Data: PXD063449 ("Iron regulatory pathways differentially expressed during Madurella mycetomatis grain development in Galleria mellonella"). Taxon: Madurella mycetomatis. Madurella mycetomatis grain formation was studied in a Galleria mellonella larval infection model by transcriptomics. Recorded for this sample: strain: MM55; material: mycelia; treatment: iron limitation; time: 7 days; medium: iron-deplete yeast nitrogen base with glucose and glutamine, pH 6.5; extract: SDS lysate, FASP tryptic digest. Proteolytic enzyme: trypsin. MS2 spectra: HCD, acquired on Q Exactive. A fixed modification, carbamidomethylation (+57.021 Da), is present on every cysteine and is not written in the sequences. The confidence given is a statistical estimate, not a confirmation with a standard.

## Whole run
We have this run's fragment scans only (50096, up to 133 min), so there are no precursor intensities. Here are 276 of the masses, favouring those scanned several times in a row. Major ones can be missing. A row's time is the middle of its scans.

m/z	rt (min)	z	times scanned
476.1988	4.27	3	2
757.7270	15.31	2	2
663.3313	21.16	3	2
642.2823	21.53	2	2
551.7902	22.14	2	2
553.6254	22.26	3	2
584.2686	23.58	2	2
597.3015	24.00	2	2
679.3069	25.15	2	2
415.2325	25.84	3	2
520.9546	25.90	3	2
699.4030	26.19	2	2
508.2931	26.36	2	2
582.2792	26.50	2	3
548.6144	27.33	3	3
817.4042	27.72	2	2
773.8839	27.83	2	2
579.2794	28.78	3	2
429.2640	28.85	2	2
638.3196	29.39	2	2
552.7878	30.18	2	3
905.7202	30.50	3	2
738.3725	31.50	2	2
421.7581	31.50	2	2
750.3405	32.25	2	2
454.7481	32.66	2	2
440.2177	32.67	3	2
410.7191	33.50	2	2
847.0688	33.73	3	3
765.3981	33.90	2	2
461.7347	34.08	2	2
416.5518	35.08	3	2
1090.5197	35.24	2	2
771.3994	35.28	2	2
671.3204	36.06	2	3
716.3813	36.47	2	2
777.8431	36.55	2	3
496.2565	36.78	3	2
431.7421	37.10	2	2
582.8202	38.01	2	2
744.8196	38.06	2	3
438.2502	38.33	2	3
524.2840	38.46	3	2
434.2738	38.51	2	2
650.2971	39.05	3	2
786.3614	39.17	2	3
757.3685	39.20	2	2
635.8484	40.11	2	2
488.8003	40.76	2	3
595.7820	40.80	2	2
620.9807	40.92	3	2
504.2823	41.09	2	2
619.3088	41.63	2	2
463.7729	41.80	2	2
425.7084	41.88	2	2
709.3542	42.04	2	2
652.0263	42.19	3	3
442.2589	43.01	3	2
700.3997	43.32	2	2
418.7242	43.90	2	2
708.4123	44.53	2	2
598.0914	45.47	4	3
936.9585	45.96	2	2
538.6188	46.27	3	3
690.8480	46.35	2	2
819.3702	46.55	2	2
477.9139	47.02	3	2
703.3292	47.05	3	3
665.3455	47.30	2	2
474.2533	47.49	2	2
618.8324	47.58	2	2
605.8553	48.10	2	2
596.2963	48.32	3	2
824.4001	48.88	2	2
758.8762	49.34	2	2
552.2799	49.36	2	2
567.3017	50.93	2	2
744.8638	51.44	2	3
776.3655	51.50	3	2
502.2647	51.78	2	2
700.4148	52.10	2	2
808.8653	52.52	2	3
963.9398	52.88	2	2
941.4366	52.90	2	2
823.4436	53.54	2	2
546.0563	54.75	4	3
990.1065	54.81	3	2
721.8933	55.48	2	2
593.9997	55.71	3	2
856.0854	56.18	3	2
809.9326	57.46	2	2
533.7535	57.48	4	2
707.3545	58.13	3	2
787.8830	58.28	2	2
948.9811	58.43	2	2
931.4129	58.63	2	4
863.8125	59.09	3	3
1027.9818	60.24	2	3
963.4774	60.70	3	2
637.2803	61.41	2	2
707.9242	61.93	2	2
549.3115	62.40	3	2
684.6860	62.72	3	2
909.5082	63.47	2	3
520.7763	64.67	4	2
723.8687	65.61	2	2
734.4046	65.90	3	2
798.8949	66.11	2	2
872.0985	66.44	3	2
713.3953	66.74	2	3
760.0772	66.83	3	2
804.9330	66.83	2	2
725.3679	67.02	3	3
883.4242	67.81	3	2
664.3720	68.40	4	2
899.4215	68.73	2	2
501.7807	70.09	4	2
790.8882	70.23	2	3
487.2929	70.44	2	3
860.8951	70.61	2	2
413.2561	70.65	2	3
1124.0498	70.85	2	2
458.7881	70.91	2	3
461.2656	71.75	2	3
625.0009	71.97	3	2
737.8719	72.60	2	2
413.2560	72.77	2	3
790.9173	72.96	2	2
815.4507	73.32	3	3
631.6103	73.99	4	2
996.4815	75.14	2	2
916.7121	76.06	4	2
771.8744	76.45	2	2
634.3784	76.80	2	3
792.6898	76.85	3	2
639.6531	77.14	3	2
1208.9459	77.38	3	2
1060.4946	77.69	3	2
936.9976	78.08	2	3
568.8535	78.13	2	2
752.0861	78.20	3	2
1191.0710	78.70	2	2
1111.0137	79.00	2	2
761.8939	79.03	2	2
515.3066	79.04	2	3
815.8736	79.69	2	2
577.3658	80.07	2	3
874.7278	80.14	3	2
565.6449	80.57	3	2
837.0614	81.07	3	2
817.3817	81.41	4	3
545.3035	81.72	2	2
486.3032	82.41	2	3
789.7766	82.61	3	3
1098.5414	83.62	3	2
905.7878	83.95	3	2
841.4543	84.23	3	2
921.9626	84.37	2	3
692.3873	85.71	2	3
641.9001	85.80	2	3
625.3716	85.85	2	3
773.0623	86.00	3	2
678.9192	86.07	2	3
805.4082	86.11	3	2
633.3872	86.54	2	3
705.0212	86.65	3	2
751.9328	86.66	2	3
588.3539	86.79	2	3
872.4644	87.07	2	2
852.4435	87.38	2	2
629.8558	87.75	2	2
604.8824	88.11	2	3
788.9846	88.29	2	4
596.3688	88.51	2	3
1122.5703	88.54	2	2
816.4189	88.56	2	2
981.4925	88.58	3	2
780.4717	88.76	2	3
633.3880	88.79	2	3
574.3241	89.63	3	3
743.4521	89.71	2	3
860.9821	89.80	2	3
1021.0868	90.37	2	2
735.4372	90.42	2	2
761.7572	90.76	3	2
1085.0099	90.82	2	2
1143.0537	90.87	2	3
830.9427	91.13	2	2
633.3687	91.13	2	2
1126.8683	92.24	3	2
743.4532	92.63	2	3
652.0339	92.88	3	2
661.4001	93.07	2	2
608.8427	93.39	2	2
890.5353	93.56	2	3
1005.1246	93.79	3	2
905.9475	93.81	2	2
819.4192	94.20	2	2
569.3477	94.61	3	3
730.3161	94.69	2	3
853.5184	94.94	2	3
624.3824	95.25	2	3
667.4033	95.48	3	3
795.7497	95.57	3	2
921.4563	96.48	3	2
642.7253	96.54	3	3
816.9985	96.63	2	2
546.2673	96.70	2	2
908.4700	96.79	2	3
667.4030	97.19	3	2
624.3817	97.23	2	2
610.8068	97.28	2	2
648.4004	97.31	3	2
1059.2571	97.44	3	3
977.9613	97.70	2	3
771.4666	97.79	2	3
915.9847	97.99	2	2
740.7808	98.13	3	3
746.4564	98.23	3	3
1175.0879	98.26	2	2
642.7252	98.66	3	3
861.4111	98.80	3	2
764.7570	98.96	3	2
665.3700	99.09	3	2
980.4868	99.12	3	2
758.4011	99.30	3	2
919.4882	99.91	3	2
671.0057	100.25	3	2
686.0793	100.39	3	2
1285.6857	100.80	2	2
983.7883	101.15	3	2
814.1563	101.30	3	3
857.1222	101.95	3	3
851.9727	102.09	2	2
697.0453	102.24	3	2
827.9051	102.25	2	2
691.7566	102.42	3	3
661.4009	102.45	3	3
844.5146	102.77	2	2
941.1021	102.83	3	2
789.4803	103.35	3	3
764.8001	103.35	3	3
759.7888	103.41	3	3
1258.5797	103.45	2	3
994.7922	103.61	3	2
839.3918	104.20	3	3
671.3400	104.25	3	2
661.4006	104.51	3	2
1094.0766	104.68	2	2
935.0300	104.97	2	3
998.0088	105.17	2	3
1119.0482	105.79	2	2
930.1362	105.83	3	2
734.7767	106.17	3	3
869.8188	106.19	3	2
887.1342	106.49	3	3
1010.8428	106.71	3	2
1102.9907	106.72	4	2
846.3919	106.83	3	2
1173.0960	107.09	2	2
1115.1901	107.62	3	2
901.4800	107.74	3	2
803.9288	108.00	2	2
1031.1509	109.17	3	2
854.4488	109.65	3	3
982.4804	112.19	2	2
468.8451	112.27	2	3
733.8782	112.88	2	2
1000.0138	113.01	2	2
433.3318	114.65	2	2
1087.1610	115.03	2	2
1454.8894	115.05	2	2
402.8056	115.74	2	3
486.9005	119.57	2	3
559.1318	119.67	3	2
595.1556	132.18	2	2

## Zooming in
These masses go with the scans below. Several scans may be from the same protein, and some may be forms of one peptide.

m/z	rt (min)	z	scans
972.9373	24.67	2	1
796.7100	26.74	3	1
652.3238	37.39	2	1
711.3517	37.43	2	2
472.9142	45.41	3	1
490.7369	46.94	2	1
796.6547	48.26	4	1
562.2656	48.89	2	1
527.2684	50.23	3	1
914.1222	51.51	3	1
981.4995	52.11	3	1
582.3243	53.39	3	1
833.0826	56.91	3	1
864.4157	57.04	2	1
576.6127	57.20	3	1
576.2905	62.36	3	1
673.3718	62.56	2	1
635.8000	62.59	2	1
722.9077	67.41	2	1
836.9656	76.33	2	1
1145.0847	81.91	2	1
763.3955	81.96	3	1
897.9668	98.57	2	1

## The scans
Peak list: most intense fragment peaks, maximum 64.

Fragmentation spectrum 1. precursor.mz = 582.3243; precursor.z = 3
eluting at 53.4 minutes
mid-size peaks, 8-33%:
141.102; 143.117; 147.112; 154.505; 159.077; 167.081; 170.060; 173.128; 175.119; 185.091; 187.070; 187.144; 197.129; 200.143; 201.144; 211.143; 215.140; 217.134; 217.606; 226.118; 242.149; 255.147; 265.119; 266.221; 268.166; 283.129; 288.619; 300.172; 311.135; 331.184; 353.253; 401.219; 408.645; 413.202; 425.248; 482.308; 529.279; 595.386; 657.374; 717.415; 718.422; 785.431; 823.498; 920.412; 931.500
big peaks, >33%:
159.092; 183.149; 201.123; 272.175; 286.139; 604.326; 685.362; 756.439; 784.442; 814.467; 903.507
Fragment annotation: {"147.11": "y1", "604.33": "y6", "717.42": "y7", "814.47": "y8", "529.28": "b5", "685.36": "b7", "784.44": "b8", "931.50": "b9", "756.44": "a8", "903.51": "a9", "268.17": "int PIG", "286.14": "int EVG", "401.22": "int GVFP"}
Best candidate: GSRVEVGVFPIGIDATK, probability 90%
Protein: Trehalose-phosphatase (MMYC01_201933, A0A175WCT4)

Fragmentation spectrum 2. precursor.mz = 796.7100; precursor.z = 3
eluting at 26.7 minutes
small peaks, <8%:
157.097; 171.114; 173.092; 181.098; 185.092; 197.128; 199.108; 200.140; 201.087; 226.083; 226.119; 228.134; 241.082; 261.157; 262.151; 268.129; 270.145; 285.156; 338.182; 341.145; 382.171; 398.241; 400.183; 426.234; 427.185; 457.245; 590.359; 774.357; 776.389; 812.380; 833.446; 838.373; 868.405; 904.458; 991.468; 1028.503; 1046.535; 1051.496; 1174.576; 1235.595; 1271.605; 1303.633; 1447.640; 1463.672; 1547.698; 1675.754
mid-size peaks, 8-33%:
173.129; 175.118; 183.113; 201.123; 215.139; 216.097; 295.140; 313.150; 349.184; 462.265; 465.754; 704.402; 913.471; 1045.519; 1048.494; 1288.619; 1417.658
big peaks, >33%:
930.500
Fragment annotation: {"175.12": "y1", "262.15": "y2", "349.18": "y3", "462.27": "y4", "590.36": "y5", "704.40": "y6", "833.45": "y7", "930.50": "y8", "465.75": "y8++", "1045.52": "y9", "1174.58": "y10", "1288.62": "y11", "1417.66": "y12", "1675.75": "y14", "838.37": "y14++", "201.12": "b2", "913.47": "y8-NH3", "457.25": "y8-NH3++", "1028.50": "y9-NH3", "1271.61": "y11-NH3", "183.11": "b2-H2O", "270.15": "b3-H2O", "173.13": "a2", "157.10": "int SP-CO", "171.11": "int PT-CO", "181.10": "int PT-H2O", "185.09": "int SP", "199.11": "int PT", "200.14": "int NI-CO", "216.10": "int TN", "228.13": "int NI", "295.14": "int PTN-H2O", "313.15": "int PTN", "341.15": "int PEN", "400.18": "int SPTN", "426.23": "int PTNI"}
Best candidate: VTSPTNIEEENEDPENKISSR, probability 99%
Protein: Trehalose-phosphatase (MMYC01_201933, A0A175WCT4)

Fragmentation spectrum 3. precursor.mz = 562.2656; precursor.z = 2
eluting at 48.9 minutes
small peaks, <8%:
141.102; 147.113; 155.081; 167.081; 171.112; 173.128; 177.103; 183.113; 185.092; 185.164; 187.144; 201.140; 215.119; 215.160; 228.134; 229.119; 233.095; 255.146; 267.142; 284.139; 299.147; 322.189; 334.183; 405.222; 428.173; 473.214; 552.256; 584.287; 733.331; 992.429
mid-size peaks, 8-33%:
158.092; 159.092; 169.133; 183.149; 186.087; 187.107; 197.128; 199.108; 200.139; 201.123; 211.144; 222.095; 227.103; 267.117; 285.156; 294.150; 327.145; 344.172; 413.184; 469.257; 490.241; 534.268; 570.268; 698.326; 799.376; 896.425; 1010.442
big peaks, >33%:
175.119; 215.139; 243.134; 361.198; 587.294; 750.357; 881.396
Fragment annotation: {"175.12": "y1", "361.20": "y2", "490.24": "y3", "587.29": "y4", "294.15": "y4++", "750.36": "y5", "881.40": "y6", "1010.44": "y7", "243.13": "b2", "158.09": "y1-NH3", "344.17": "y2-NH3", "473.21": "y3-NH3", "570.27": "y4-NH3", "733.33": "y5-NH3", "992.43": "y7-H2O", "215.14": "a2", "199.11": "int PE-CO", "227.10": "int PE", "413.18": "int PEW", "159.09": "Imm-W"}
Best candidate: LEMYPEWR, probability 99%
Protein: Trehalose-phosphatase (MMYC01_201933, A0A175WCT4)

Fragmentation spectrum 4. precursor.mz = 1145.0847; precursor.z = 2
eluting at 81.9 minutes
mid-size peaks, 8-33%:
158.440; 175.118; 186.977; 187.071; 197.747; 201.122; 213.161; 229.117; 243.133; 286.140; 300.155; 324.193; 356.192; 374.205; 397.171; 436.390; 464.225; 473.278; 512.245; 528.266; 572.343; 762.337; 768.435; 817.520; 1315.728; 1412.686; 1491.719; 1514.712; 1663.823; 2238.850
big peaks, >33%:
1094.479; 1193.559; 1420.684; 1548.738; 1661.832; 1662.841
Fragment annotation: {"175.12": "y1", "512.25": "y4", "762.34": "y6", "1094.48": "y9", "1193.56": "y10", "1420.68": "y12", "1491.72": "y13", "1548.74": "y14", "1661.83": "y15", "229.12": "b2", "528.27": "b5", "324.19": "b3-H2O", "201.12": "a2", "187.07": "int EG", "213.16": "int VL", "243.13": "int LE", "286.14": "int EGV", "300.16": "int LEG", "356.19": "int LGAN", "1662.84": "y15 isotope"}
Best candidate: EVLEGVLGANLVGFQSYSYSR at M+1, probability 99%
Protein: Trehalose-phosphatase (MMYC01_201933, A0A175WCT4)

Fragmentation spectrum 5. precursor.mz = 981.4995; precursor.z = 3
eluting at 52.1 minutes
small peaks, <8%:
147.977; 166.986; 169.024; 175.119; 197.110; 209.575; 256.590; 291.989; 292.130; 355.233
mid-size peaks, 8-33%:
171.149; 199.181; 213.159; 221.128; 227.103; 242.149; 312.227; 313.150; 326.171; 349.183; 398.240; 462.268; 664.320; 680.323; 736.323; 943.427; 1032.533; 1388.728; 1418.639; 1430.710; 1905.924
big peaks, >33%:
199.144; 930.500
Fragment annotation: {"175.12": "y1", "349.18": "y3", "462.27": "y4", "930.50": "y8", "199.14": "b2", "312.23": "b3", "943.43": "y16-NH3++", "171.15": "a2", "213.16": "int VL", "227.10": "int PE", "242.15": "int IQ", "313.15": "int PTN", "355.23": "int LIQ"}
Best candidate: VVLIQVTSPTNIEEENEDPENKISSR at M+2, probability 55% or anything else, probability 45%
Protein: Trehalose-phosphatase (MMYC01_201933, A0A175WCT4), if the peptide is right

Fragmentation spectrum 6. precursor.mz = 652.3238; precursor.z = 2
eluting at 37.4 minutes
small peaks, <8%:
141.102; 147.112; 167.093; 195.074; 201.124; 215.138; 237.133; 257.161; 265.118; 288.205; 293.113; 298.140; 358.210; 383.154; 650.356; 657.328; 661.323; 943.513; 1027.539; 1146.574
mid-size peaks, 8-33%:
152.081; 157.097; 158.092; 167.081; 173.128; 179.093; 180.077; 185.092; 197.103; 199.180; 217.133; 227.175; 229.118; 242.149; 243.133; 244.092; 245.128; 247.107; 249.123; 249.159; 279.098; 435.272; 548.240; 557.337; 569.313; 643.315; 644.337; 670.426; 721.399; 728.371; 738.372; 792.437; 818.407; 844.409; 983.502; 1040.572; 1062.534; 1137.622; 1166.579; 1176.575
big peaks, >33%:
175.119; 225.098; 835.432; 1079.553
Fragment annotation: {"175.12": "y1", "288.21": "y2", "435.27": "y3", "738.37": "y6", "835.43": "y7", "1079.55": "y9", "1166.58": "y10", "225.10": "b2", "158.09": "y1-NH3", "818.41": "y7-NH3", "1062.53": "y9-NH3", "197.10": "a2", "643.32": "p-H2O++", "661.32": "int PSSEFL"}
Best candidate: HSPFPSSEFLR, probability 99%
Protein: Trehalose-phosphatase (MMYC01_201933, A0A175WCT4)

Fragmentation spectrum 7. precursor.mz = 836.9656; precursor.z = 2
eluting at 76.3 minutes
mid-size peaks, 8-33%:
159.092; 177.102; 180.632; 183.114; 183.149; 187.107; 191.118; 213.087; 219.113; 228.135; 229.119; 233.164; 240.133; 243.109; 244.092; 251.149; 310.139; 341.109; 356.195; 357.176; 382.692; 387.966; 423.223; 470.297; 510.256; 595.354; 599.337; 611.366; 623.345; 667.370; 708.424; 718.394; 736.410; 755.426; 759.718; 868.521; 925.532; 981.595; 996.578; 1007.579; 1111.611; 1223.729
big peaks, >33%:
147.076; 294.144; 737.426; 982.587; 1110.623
Fragment annotation: {"147.08": "y1", "294.14": "y2", "470.30": "b4", "599.34": "b5", "755.43": "b7", "868.52": "b8", "925.53": "b9", "996.58": "b10", "1110.62": "b11", "240.13": "b2-H2O", "737.43": "b7-H2O", "243.11": "int GAN", "356.20": "int LGAN"}
Best candidate: KEVLEGVLGANLVGFQ, probability 99%
Protein: Trehalose-phosphatase (MMYC01_201933, A0A175WCT4)

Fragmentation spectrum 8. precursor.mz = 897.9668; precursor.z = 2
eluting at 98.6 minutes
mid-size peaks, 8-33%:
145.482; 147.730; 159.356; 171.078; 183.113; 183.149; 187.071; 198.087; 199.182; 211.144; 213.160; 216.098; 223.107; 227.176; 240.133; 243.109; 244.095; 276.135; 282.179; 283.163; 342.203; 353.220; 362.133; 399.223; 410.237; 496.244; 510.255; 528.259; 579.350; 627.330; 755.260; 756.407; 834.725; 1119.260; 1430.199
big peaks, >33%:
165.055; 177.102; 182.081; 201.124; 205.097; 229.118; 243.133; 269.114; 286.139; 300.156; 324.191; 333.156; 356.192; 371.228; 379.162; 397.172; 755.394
Fragment annotation: {"182.08": "y1", "269.11": "y2", "397.17": "y3", "229.12": "b2", "342.20": "b3", "627.33": "b6", "379.16": "y3-H2O", "324.19": "b3-H2O", "510.26": "b5-H2O", "201.12": "a2", "243.11": "int GAN", "286.14": "int EGV", "300.16": "int LEG", "333.16": "int GFQ", "356.19": "int LGAN", "399.22": "int VLEG"}
Best candidate: EVLEGVLGANLVGFQSY, probability 90%
Protein: Trehalose-phosphatase (MMYC01_201933, A0A175WCT4)

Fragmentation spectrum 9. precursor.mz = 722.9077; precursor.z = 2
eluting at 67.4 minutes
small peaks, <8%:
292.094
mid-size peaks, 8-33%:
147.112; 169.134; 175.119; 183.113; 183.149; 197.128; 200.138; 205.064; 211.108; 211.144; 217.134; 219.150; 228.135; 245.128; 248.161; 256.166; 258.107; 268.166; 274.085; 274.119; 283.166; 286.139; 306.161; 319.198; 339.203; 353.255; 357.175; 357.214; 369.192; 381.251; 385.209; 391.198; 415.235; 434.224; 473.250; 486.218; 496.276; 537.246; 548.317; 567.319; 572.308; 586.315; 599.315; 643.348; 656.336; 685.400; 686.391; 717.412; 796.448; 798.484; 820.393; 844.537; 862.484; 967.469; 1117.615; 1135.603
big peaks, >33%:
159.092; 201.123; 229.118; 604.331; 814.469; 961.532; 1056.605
Compared with scan 1, this peptide measures about 300.15 Da lighter. Shared peaks include that scan's y1, y6, y7 and y8. Moved by the same mass: scan 1's b7 to 385.21 (b4 here).
Fragment annotation: {"147.11": "y1", "248.16": "y2", "319.20": "y3", "434.22": "y4", "604.33": "y6", "717.41": "y7", "814.47": "y8", "961.53": "y9", "1117.62": "y11", "229.12": "b2", "385.21": "b4", "586.32": "y6-H2O", "796.45": "y8-H2O", "211.11": "b2-H2O", "201.12": "a2", "357.21": "a4", "183.15": "int PI-CO", "211.14": "int PI", "217.13": "int FP-CO", "245.13": "int FP", "256.17": "int VGV", "268.17": "int PIG", "286.14": "int EVG", "357.18": "int GIDA", "381.25": "int PIGI", "415.24": "int FPIG", "496.28": "int PIGID"}
Best candidate: VEVGVFPIGIDATK, probability 99%
Protein: Trehalose-phosphatase (MMYC01_201933, A0A175WCT4)

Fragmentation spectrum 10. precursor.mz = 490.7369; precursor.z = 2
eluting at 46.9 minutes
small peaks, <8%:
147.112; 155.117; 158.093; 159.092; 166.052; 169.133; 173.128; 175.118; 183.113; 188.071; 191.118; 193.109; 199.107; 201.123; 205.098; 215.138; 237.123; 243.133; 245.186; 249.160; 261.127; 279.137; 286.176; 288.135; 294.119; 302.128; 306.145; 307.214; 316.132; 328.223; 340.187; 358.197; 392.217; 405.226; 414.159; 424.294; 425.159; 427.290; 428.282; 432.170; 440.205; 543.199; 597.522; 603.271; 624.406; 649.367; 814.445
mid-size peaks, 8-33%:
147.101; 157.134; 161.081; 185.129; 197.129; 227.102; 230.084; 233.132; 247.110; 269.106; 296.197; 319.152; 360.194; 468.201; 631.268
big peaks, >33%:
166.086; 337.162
Fragment annotation: {"166.09": "y1", "237.12": "y2", "337.16": "b3", "468.20": "b4", "631.27": "b5", "316.13": "b5++", "319.15": "b3-H2O", "440.21": "a4", "603.27": "a5", "432.17": "int HMY"}
Best candidate: AQHMYIAF, probability 95%
Protein: Trehalose-phosphatase (MMYC01_201933, A0A175WCT4)

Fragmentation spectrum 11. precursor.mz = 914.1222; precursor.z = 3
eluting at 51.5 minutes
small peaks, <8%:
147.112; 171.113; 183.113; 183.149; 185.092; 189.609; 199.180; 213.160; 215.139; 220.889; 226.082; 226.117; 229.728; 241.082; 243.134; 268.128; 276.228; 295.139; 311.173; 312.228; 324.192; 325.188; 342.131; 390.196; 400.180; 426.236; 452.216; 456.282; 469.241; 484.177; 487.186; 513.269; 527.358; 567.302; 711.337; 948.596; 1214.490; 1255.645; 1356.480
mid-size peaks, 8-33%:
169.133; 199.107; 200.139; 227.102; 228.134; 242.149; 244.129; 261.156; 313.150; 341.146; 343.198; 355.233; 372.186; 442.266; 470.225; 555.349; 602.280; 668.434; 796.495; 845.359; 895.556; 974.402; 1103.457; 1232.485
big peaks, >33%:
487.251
Fragment annotation: {"147.11": "y1", "261.16": "y2", "390.20": "y3", "487.25": "y4", "602.28": "y5", "845.36": "y7", "974.40": "y8", "1103.46": "y9", "1232.49": "y10", "244.13": "b2", "343.20": "b3", "442.27": "b4", "555.35": "b5", "668.43": "b6", "796.50": "b7", "895.56": "b8", "372.19": "y3-H2O", "469.24": "y4-H2O", "470.23": "y4-NH3", "1214.49": "y10-H2O", "226.12": "b2-H2O", "227.10": "b2-NH3", "325.19": "b3-H2O", "527.36": "a5", "171.11": "int PT-CO", "185.09": "int SP", "199.11": "int PT", "200.14": "int QV-CO", "213.16": "int VL", "215.14": "int IE-CO", "228.13": "int QV", "242.15": "int IQ", "243.13": "int IE", "295.14": "int PTN-H2O", "312.23": "int VVL", "313.15": "int PTN", "341.15": "int PEN", "342.13": "int EDP", "355.23": "int LIQ", "400.18": "int SPTN", "426.24": "int PTNI"}
Best candidate: DKVVLIQVTSPTNIEEENEDPENK, probability 99%
Protein: Trehalose-phosphatase (MMYC01_201933, A0A175WCT4)

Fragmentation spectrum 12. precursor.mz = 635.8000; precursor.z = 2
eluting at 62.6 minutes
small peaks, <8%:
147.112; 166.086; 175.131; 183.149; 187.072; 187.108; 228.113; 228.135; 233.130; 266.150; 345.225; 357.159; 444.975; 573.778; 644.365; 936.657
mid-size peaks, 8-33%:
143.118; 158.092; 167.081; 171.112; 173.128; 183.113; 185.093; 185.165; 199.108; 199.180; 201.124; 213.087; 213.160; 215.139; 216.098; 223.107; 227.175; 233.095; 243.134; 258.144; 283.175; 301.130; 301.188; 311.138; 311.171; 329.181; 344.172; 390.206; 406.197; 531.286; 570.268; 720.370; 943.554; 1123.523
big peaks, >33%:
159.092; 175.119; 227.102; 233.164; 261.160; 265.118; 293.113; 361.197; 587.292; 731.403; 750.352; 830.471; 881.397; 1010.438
Against scan 3, this peptide measures about 147.07 Da heavier. Shared peaks include that scan's y1, y2, y4, y5, y6 and y7. Shifted by that mass: scan 3's b2 to 390.21 (b3 here).
Fragment annotation: {"175.12": "y1", "361.20": "y2", "587.29": "y4", "750.35": "y5", "881.40": "y6", "1010.44": "y7", "1123.52": "y8", "261.16": "b2", "390.21": "b3", "158.09": "y1-NH3", "344.17": "y2-NH3", "570.27": "y4-NH3", "233.16": "a2", "199.11": "int PE-CO", "215.14": "int LE-CO", "227.10": "int PE", "243.13": "int LE", "159.09": "Imm-W"}
Best candidate: FLEMYPEWR, probability 99%
Protein: Trehalose-phosphatase (MMYC01_201933, A0A175WCT4)

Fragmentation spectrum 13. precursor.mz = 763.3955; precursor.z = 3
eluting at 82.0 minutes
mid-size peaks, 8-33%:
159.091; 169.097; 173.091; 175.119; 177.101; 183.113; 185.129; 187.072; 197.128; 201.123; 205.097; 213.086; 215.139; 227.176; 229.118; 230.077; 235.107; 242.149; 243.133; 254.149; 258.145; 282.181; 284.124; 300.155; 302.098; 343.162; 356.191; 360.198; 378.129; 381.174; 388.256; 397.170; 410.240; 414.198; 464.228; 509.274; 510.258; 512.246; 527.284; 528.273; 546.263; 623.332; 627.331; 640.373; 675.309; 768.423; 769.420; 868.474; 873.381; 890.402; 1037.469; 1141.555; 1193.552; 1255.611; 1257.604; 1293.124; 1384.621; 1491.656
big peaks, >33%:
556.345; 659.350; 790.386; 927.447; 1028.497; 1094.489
Against scan 8, the neutral mass is about 493.25 Da heavier. Shared peaks include that scan's b2 and b6. Moved by the same mass: scan 8's y3 to 890.40 (y7 here).
Fragment annotation: {"175.12": "y1", "512.25": "y4", "675.31": "y5", "890.40": "y7", "1037.47": "y8", "1094.49": "y9", "1193.55": "y10", "229.12": "b2", "627.33": "b6", "868.47": "b9", "873.38": "y7-NH3", "510.26": "b5-H2O", "201.12": "a2", "242.15": "int LGA", "300.16": "int LEG", "356.19": "int LGAN"}
Best candidate: EVLEGVLGANLVGFQSYSYSR, probability 90%
Protein: Trehalose-phosphatase (MMYC01_201933, A0A175WCT4)

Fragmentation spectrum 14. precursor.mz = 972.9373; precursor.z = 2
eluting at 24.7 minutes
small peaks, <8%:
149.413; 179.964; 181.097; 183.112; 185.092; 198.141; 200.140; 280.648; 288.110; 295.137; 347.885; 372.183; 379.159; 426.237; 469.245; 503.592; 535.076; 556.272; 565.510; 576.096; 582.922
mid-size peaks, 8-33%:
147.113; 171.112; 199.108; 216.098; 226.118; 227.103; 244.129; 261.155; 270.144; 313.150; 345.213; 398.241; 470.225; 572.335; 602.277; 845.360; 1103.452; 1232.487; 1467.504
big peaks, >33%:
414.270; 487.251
Against scan 2, the neutral mass is about 443.25 Da lighter. Moved by the same mass: that scan's y5 to 147.11 (y1 here), y6 to 261.16 (y2 here), y8 to 487.25 (y4 here), y9 to 602.28 (y5 here), y11 to 845.36 (y7 here).
Fragment annotation: {"147.11": "y1", "261.16": "y2", "487.25": "y4", "602.28": "y5", "845.36": "y7", "1103.45": "y9", "1232.49": "y10", "244.13": "y2-NH3", "372.18": "y3-H2O", "469.25": "y4-H2O", "470.23": "y4-NH3", "183.11": "b2-H2O", "270.14": "b3-H2O", "171.11": "int PT-CO", "181.10": "int PT-H2O", "185.09": "int SP", "199.11": "int PT", "216.10": "int TN", "227.10": "int PE", "313.15": "int PTN", "426.24": "int PTNI"}
Best candidate: VTSPTNIEEENEDPENK, probability 90%
Protein: Trehalose-phosphatase (MMYC01_201933, A0A175WCT4)

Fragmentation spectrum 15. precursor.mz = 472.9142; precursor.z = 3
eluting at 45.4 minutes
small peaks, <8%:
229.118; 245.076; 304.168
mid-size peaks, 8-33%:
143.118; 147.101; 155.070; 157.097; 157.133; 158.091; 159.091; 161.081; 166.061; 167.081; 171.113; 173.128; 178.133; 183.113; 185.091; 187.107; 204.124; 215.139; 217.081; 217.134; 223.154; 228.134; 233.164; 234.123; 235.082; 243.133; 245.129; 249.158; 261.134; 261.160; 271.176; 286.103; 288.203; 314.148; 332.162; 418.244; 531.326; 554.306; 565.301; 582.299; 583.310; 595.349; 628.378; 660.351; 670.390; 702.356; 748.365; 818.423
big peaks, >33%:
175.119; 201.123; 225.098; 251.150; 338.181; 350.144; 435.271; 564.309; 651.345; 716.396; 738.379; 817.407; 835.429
Relative to scan 6, the neutral mass is about 113.09 Da heavier. Shared peaks include scan 6's y1, y2, y3, y6 and y7. Shifted by that mass: that scan's b2 to 338.18 (b3 here).
Fragment annotation: {"175.12": "y1", "288.20": "y2", "435.27": "y3", "564.31": "y4", "651.35": "y5", "738.38": "y6", "835.43": "y7", "251.15": "b2", "338.18": "b3", "582.30": "b5", "158.09": "y1-NH3", "271.18": "y2-NH3", "418.24": "y3-NH3", "223.15": "a2", "554.31": "a5", "157.10": "int SP-CO", "167.08": "int SP-H2O", "185.09": "int SP", "217.08": "int SE", "217.13": "int PF-CO", "225.10": "int HS", "233.16": "int FL-CO", "245.13": "int PF", "261.16": "int FL", "314.15": "int SPF-H2O", "332.16": "int SPF"}
Best candidate: LHSPFPSSEFLR, probability 99%
Protein: Trehalose-phosphatase (MMYC01_201933, A0A175WCT4)

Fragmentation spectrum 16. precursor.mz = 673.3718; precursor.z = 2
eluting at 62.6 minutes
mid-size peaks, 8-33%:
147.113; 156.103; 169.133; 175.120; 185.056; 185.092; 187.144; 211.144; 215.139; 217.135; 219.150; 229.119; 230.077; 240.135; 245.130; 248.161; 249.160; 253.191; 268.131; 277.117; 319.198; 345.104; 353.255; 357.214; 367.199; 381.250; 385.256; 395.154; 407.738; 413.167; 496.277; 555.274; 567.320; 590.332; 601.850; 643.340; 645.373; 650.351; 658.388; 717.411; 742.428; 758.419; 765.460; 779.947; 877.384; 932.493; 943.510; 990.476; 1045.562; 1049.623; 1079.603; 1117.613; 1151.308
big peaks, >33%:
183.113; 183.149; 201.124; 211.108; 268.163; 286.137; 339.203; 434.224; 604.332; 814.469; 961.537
Compared with scan 9, this peptide measures about 99.07 Da lighter. Shared peaks include scan 9's y1, y2, y3, y4, y6, y7, y8 and y9. Shifted by that mass: that scan's b4 to 286.14 (b3 here).
Fragment annotation: {"147.11": "y1", "248.16": "y2", "319.20": "y3", "434.22": "y4", "604.33": "y6", "717.41": "y7", "814.47": "y8", "407.74": "y8++", "961.54": "y9", "229.12": "b2", "286.14": "b3", "211.11": "b2-H2O", "268.13": "b3-H2O", "367.20": "b4-H2O", "201.12": "a2", "183.15": "int PI-CO", "211.14": "int PI", "217.14": "int FP-CO", "245.13": "int FP", "268.16": "int PIG", "381.25": "int PIGI", "496.28": "int PIGID"}
Best candidate: EVGVFPIGIDATK, probability 99%
Protein: Trehalose-phosphatase (MMYC01_201933, A0A175WCT4)

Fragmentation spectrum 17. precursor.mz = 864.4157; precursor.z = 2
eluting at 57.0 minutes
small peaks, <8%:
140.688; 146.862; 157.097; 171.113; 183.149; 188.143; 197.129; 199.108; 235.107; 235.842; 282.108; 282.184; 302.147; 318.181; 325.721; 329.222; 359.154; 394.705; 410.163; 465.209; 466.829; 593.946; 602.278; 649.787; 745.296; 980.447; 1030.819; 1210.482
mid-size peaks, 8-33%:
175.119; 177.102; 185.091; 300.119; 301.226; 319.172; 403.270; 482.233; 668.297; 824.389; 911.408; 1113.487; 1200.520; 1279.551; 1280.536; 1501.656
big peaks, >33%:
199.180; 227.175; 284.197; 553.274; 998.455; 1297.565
Fragment annotation: {"175.12": "y1", "319.17": "y3", "482.23": "y4", "553.27": "y5", "668.30": "y6", "824.39": "y8", "998.46": "y10", "1113.49": "y11", "1200.52": "y12", "1297.57": "y13", "1501.66": "y15", "227.18": "b2", "284.20": "b3", "302.15": "y3-NH3", "465.21": "y4-NH3", "980.45": "y10-H2O", "1279.55": "y13-H2O", "1280.54": "y13-NH3", "199.18": "a2", "157.10": "int GV", "171.11": "int LG", "185.09": "int PS", "235.11": "int AY", "282.11": "int PSD-H2O", "300.12": "int PSD", "318.18": "int LGF", "359.15": "int SGVD"}
Best candidate: ILGFPSDSSGVDAYGSR, probability 99%
Protein: Trehalose-phosphatase (MMYC01_201933, A0A175WCT4)

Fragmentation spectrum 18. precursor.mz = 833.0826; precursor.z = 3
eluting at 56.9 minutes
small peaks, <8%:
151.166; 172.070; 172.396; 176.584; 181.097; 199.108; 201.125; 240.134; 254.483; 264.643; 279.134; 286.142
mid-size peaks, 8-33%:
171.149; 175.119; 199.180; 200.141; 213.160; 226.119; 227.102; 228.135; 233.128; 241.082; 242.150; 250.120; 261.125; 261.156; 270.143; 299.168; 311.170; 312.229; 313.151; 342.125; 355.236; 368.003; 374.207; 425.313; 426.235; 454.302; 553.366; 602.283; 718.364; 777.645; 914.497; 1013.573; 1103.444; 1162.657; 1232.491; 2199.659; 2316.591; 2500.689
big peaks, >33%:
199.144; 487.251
Against scan 11, this peptide measures about 243.12 Da lighter. Shared peaks include that scan's y2, y4, y5, y9 and y10. Moved by the same mass: that scan's b4 to 199.14 (b2 here), b5 to 312.23 (b3 here), b6 to 425.31 (b4 here), b7 to 553.37 (b5 here).
Fragment annotation: {"261.16": "y2", "487.25": "y4", "602.28": "y5", "1103.44": "y9", "1232.49": "y10", "199.14": "b2", "312.23": "b3", "425.31": "b4", "553.37": "b5", "171.15": "a2", "181.10": "int PT-H2O", "199.11": "int PT", "200.14": "int QV-CO", "201.13": "int VT", "213.16": "int VL", "227.10": "int PE", "228.14": "int QV", "242.15": "int IQ", "286.14": "int TSP", "313.15": "int PTN", "355.24": "int LIQ", "426.24": "int PTNI", "454.30": "int VLIQ"}
Best candidate: VVLIQVTSPTNIEEENEDPENK, probability 90%
Protein: Trehalose-phosphatase (MMYC01_201933, A0A175WCT4)

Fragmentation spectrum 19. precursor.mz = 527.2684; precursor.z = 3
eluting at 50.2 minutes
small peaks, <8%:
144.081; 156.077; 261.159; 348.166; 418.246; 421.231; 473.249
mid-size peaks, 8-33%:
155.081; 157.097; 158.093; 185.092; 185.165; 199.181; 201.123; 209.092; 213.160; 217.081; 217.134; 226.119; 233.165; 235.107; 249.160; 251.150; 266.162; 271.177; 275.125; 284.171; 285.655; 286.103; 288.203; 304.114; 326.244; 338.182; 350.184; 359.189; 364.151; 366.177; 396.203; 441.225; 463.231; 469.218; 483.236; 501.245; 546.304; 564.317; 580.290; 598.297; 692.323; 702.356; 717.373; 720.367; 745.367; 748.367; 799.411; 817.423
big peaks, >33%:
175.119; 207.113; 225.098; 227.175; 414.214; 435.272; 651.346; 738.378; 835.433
Against scan 15, this peptide measures about 163.06 Da heavier. The peaks in common include scan 15's y1, y2, y3, y4, y5, y6 and y7. Moved by the same mass: scan 15's b2 to 414.21 (b3 here), b3 to 501.25 (b4 here), b5 to 745.37 (b6 here).
Fragment annotation: {"175.12": "y1", "288.20": "y2", "435.27": "y3", "564.32": "y4", "651.35": "y5", "738.38": "y6", "835.43": "y7", "414.21": "b3", "501.25": "b4", "598.30": "b5", "745.37": "b6", "158.09": "y1-NH3", "271.18": "y2-NH3", "418.25": "y3-NH3", "546.30": "y4-H2O", "720.37": "y6-H2O", "817.42": "y7-H2O", "396.20": "b3-H2O", "483.24": "b4-H2O", "580.29": "b5-H2O", "249.16": "a2", "473.25": "a4", "717.37": "a6", "157.10": "int SP-CO", "185.09": "int SP", "217.08": "int SE", "225.10": "int HS", "233.17": "int FL-CO", "251.15": "int LH", "261.16": "int FL", "286.10": "int SSE-H2O", "304.11": "int SSE", "338.18": "int LHS", "364.15": "int SEF", "469.22": "int HSPF"}
Best candidate: YLHSPFPSSEFLR, probability 99%
Protein: Trehalose-phosphatase (MMYC01_201933, A0A175WCT4)

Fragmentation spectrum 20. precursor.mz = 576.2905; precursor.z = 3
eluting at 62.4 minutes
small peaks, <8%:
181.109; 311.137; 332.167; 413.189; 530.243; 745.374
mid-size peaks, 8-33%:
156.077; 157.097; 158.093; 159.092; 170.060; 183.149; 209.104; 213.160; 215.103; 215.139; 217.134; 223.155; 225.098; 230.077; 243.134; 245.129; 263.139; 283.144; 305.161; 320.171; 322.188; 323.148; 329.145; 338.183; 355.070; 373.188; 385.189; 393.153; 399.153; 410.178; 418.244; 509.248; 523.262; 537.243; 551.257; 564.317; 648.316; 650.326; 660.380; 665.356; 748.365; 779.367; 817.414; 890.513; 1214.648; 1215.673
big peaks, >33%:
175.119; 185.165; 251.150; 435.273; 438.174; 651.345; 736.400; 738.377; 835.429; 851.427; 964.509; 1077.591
Relative to scan 19, the neutral mass is about 147.07 Da heavier. The peaks in common include scan 19's y1, y3, y4, y5, y6 and y7. Shifted by that mass: that scan's b4 to 648.32 (b5 here), b5 to 745.37 (b6 here).
Fragment annotation: {"175.12": "y1", "435.27": "y3", "564.32": "y4", "651.35": "y5", "738.38": "y6", "835.43": "y7", "311.14": "b2", "648.32": "b5", "745.37": "b6", "373.19": "b6++", "158.09": "y1-NH3", "418.24": "y3-NH3", "817.41": "y7-H2O", "283.14": "a2", "320.17": "int LHS-H2O", "338.18": "int LHS"}
Best candidate: FYLHSPFPSSEFLR, probability 98%
Protein: Trehalose-phosphatase (MMYC01_201933, A0A175WCT4)

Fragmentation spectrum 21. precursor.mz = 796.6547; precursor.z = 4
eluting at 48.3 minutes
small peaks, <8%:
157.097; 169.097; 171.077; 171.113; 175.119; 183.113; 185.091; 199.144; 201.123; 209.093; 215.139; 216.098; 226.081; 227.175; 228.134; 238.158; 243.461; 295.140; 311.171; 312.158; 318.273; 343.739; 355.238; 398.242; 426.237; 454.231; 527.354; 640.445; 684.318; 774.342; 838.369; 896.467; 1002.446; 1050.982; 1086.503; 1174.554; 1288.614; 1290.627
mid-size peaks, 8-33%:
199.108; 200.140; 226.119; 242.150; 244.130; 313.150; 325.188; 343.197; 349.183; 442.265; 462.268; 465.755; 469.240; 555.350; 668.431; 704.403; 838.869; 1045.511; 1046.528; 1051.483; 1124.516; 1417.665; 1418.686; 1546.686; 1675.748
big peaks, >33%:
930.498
Against scan 11, this peptide measures about 443.24 Da heavier. Recurring here: scan 11's b2, b3, b4, b5 and b6. Shifted by that mass: that scan's y2 to 704.40 (y6 here), y4 to 930.50 (y8 here), y5 to 1045.51 (y9 here), y7 to 1288.61 (y11 here), y8 to 1417.67 (y12 here).
Fragment annotation: {"175.12": "y1", "349.18": "y3", "462.27": "y4", "704.40": "y6", "930.50": "y8", "465.76": "y8++", "1045.51": "y9", "1174.55": "y10", "1288.61": "y11", "1417.67": "y12", "1546.69": "y13", "1675.75": "y14", "838.37": "y14++", "1002.45": "y17++", "1050.98": "y18++", "244.13": "b2", "343.20": "b3", "442.27": "b4", "555.35": "b5", "668.43": "b6", "226.12": "b2-H2O", "325.19": "b3-H2O", "527.35": "a5", "157.10": "int SP-CO", "171.11": "int PT-CO", "183.11": "int VT-H2O", "185.09": "int SP", "199.11": "int PT", "199.14": "int VV", "200.14": "int QV-CO", "201.12": "int VT", "216.10": "int TN", "227.18": "int LI", "228.13": "int QV", "242.15": "int IQ", "295.14": "int PTN-H2O", "313.15": "int PTN", "426.24": "int PTNI", "469.24": "int PENK", "684.32": "int PTNIEE", "838.87": "y14++ isotope", "1051.48": "y18++ isotope"}
Best candidate: DKVVLIQVTSPTNIEEENEDPENKISSR, probability 99%
Protein: Trehalose-phosphatase (MMYC01_201933, A0A175WCT4)

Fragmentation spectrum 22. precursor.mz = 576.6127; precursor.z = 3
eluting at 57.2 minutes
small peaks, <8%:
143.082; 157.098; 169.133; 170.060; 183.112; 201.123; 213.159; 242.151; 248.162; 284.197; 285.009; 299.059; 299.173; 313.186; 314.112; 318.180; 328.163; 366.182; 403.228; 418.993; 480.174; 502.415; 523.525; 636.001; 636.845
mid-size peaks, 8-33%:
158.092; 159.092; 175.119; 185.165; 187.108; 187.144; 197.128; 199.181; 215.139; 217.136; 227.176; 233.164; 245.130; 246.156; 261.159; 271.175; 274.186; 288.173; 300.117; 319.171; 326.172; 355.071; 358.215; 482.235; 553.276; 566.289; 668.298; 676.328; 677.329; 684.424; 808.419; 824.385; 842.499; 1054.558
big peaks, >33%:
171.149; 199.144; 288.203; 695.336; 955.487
Same neutral mass as scan 17, in a different charge state and at about the same time. Recurring here: that scan's b2, b3, y1, y3, y4, y5, y6 and y8.
Fragment annotation: {"175.12": "y1", "319.17": "y3", "482.24": "y4", "553.28": "y5", "668.30": "y6", "824.39": "y8", "227.18": "b2", "284.20": "b3", "158.09": "y1-NH3", "199.18": "a2"}
Best candidate: ILGFPSDSSGVDAYGSR, probability 99%
Protein: Trehalose-phosphatase (MMYC01_201933, A0A175WCT4)
Probable co-eluting peptide: VVFIEYDLR (2+), giving b2 199.14, y2 288.20, y3 403.23, y4 566.29, y5 695.34, y6 808.42, y7 955.49, y8 1054.56

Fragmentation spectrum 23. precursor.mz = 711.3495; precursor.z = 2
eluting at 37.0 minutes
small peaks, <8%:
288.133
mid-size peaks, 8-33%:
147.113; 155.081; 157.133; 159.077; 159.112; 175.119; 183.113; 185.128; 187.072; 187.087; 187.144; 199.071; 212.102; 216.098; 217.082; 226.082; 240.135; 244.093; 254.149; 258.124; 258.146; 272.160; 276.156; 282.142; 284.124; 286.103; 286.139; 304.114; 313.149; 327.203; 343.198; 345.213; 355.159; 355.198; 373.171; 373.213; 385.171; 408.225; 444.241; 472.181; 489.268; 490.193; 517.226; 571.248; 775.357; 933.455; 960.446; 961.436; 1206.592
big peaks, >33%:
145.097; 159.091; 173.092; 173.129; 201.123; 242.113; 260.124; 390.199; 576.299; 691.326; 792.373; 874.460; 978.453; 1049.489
Fragment annotation: {"147.11": "y1", "276.16": "y2", "390.20": "y3", "489.27": "y4", "576.30": "y5", "691.33": "y6", "792.37": "y7", "978.45": "y8", "1049.49": "y9", "173.09": "b2", "260.12": "b3", "444.24": "b5", "258.15": "y2-H2O", "373.17": "y3-NH3", "960.45": "y8-H2O", "155.08": "b2-H2O", "242.11": "b3-H2O", "355.20": "b4-H2O", "145.10": "a2", "157.13": "int LA-CO", "159.08": "int AS", "173.13": "int SL-CO", "183.11": "int SL-H2O", "185.13": "int LA", "199.07": "int TD-H2O", "201.12": "int SL", "216.10": "int NE-CO", "217.08": "int TD", "226.08": "int NE-H2O", "244.09": "int NE", "254.15": "int ASL-H2O", "258.12": "int AW", "272.16": "int ASL", "286.10": "int TDS-H2O", "288.13": "int WT", "304.11": "int TDS", "343.20": "int ASLA", "490.19": "int WTDS", "159.09": "Imm-W"}
Best candidate: TASLAWTDSVNEK, probability 99%
Protein: Trehalose-phosphatase (MMYC01_201933, A0A175WCT4)

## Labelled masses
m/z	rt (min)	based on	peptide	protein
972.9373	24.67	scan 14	VTSPTNIEEENEDPENK	Trehalose-phosphatase (A0A175WCT4)
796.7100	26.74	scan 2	VTSPTNIEEENEDPENKISSR	Trehalose-phosphatase (A0A175WCT4)
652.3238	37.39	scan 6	HSPFPSSEFLR	Trehalose-phosphatase (A0A175WCT4)
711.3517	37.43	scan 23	TASLAWTDSVNEK	Trehalose-phosphatase (A0A175WCT4)
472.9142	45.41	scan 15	LHSPFPSSEFLR	Trehalose-phosphatase (A0A175WCT4)
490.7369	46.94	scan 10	AQHMYIAF	Trehalose-phosphatase (A0A175WCT4)
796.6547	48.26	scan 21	DKVVLIQVTSPTNIEEENEDPENKISSR	Trehalose-phosphatase (A0A175WCT4)
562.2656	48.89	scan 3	LEMYPEWR	Trehalose-phosphatase (A0A175WCT4)
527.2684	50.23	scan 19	YLHSPFPSSEFLR	Trehalose-phosphatase (A0A175WCT4)
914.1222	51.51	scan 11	DKVVLIQVTSPTNIEEENEDPENK	Trehalose-phosphatase (A0A175WCT4)
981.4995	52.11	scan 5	VVLIQVTSPTNIEEENEDPENKISSR at M+2 (uncertain)	Trehalose-phosphatase (A0A175WCT4), if the peptide is right
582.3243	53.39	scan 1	GSRVEVGVFPIGIDATK	Trehalose-phosphatase (A0A175WCT4)
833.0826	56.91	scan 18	VVLIQVTSPTNIEEENEDPENK	Trehalose-phosphatase (A0A175WCT4)
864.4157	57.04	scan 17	ILGFPSDSSGVDAYGSR	Trehalose-phosphatase (A0A175WCT4)
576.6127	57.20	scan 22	ILGFPSDSSGVDAYGSR	Trehalose-phosphatase (A0A175WCT4)
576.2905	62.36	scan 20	FYLHSPFPSSEFLR	Trehalose-phosphatase (A0A175WCT4)
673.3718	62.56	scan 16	EVGVFPIGIDATK	Trehalose-phosphatase (A0A175WCT4)
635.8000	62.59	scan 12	FLEMYPEWR	Trehalose-phosphatase (A0A175WCT4)
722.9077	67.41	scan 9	VEVGVFPIGIDATK	Trehalose-phosphatase (A0A175WCT4)
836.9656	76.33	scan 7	KEVLEGVLGANLVGFQ	Trehalose-phosphatase (A0A175WCT4)
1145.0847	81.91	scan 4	EVLEGVLGANLVGFQSYSYSR at M+1	Trehalose-phosphatase (A0A175WCT4)
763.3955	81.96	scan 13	EVLEGVLGANLVGFQSYSYSR	Trehalose-phosphatase (A0A175WCT4)
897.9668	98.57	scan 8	EVLEGVLGANLVGFQSY	Trehalose-phosphatase (A0A175WCT4)

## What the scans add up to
- Scans 1, 2, 3, 4, 6, 7, 8, 9, 10, 11, 12, 13, 14, 15, 16, 17, 18, 19, 20, 21, 22 and 23: 20 peptides of Trehalose-phosphatase (MMYC01_201933, A0A175WCT4). These scans cover residues 356-376, 382-403, 412-455 and 491-527 of its 1001 residues. Scan 5 may belong here too.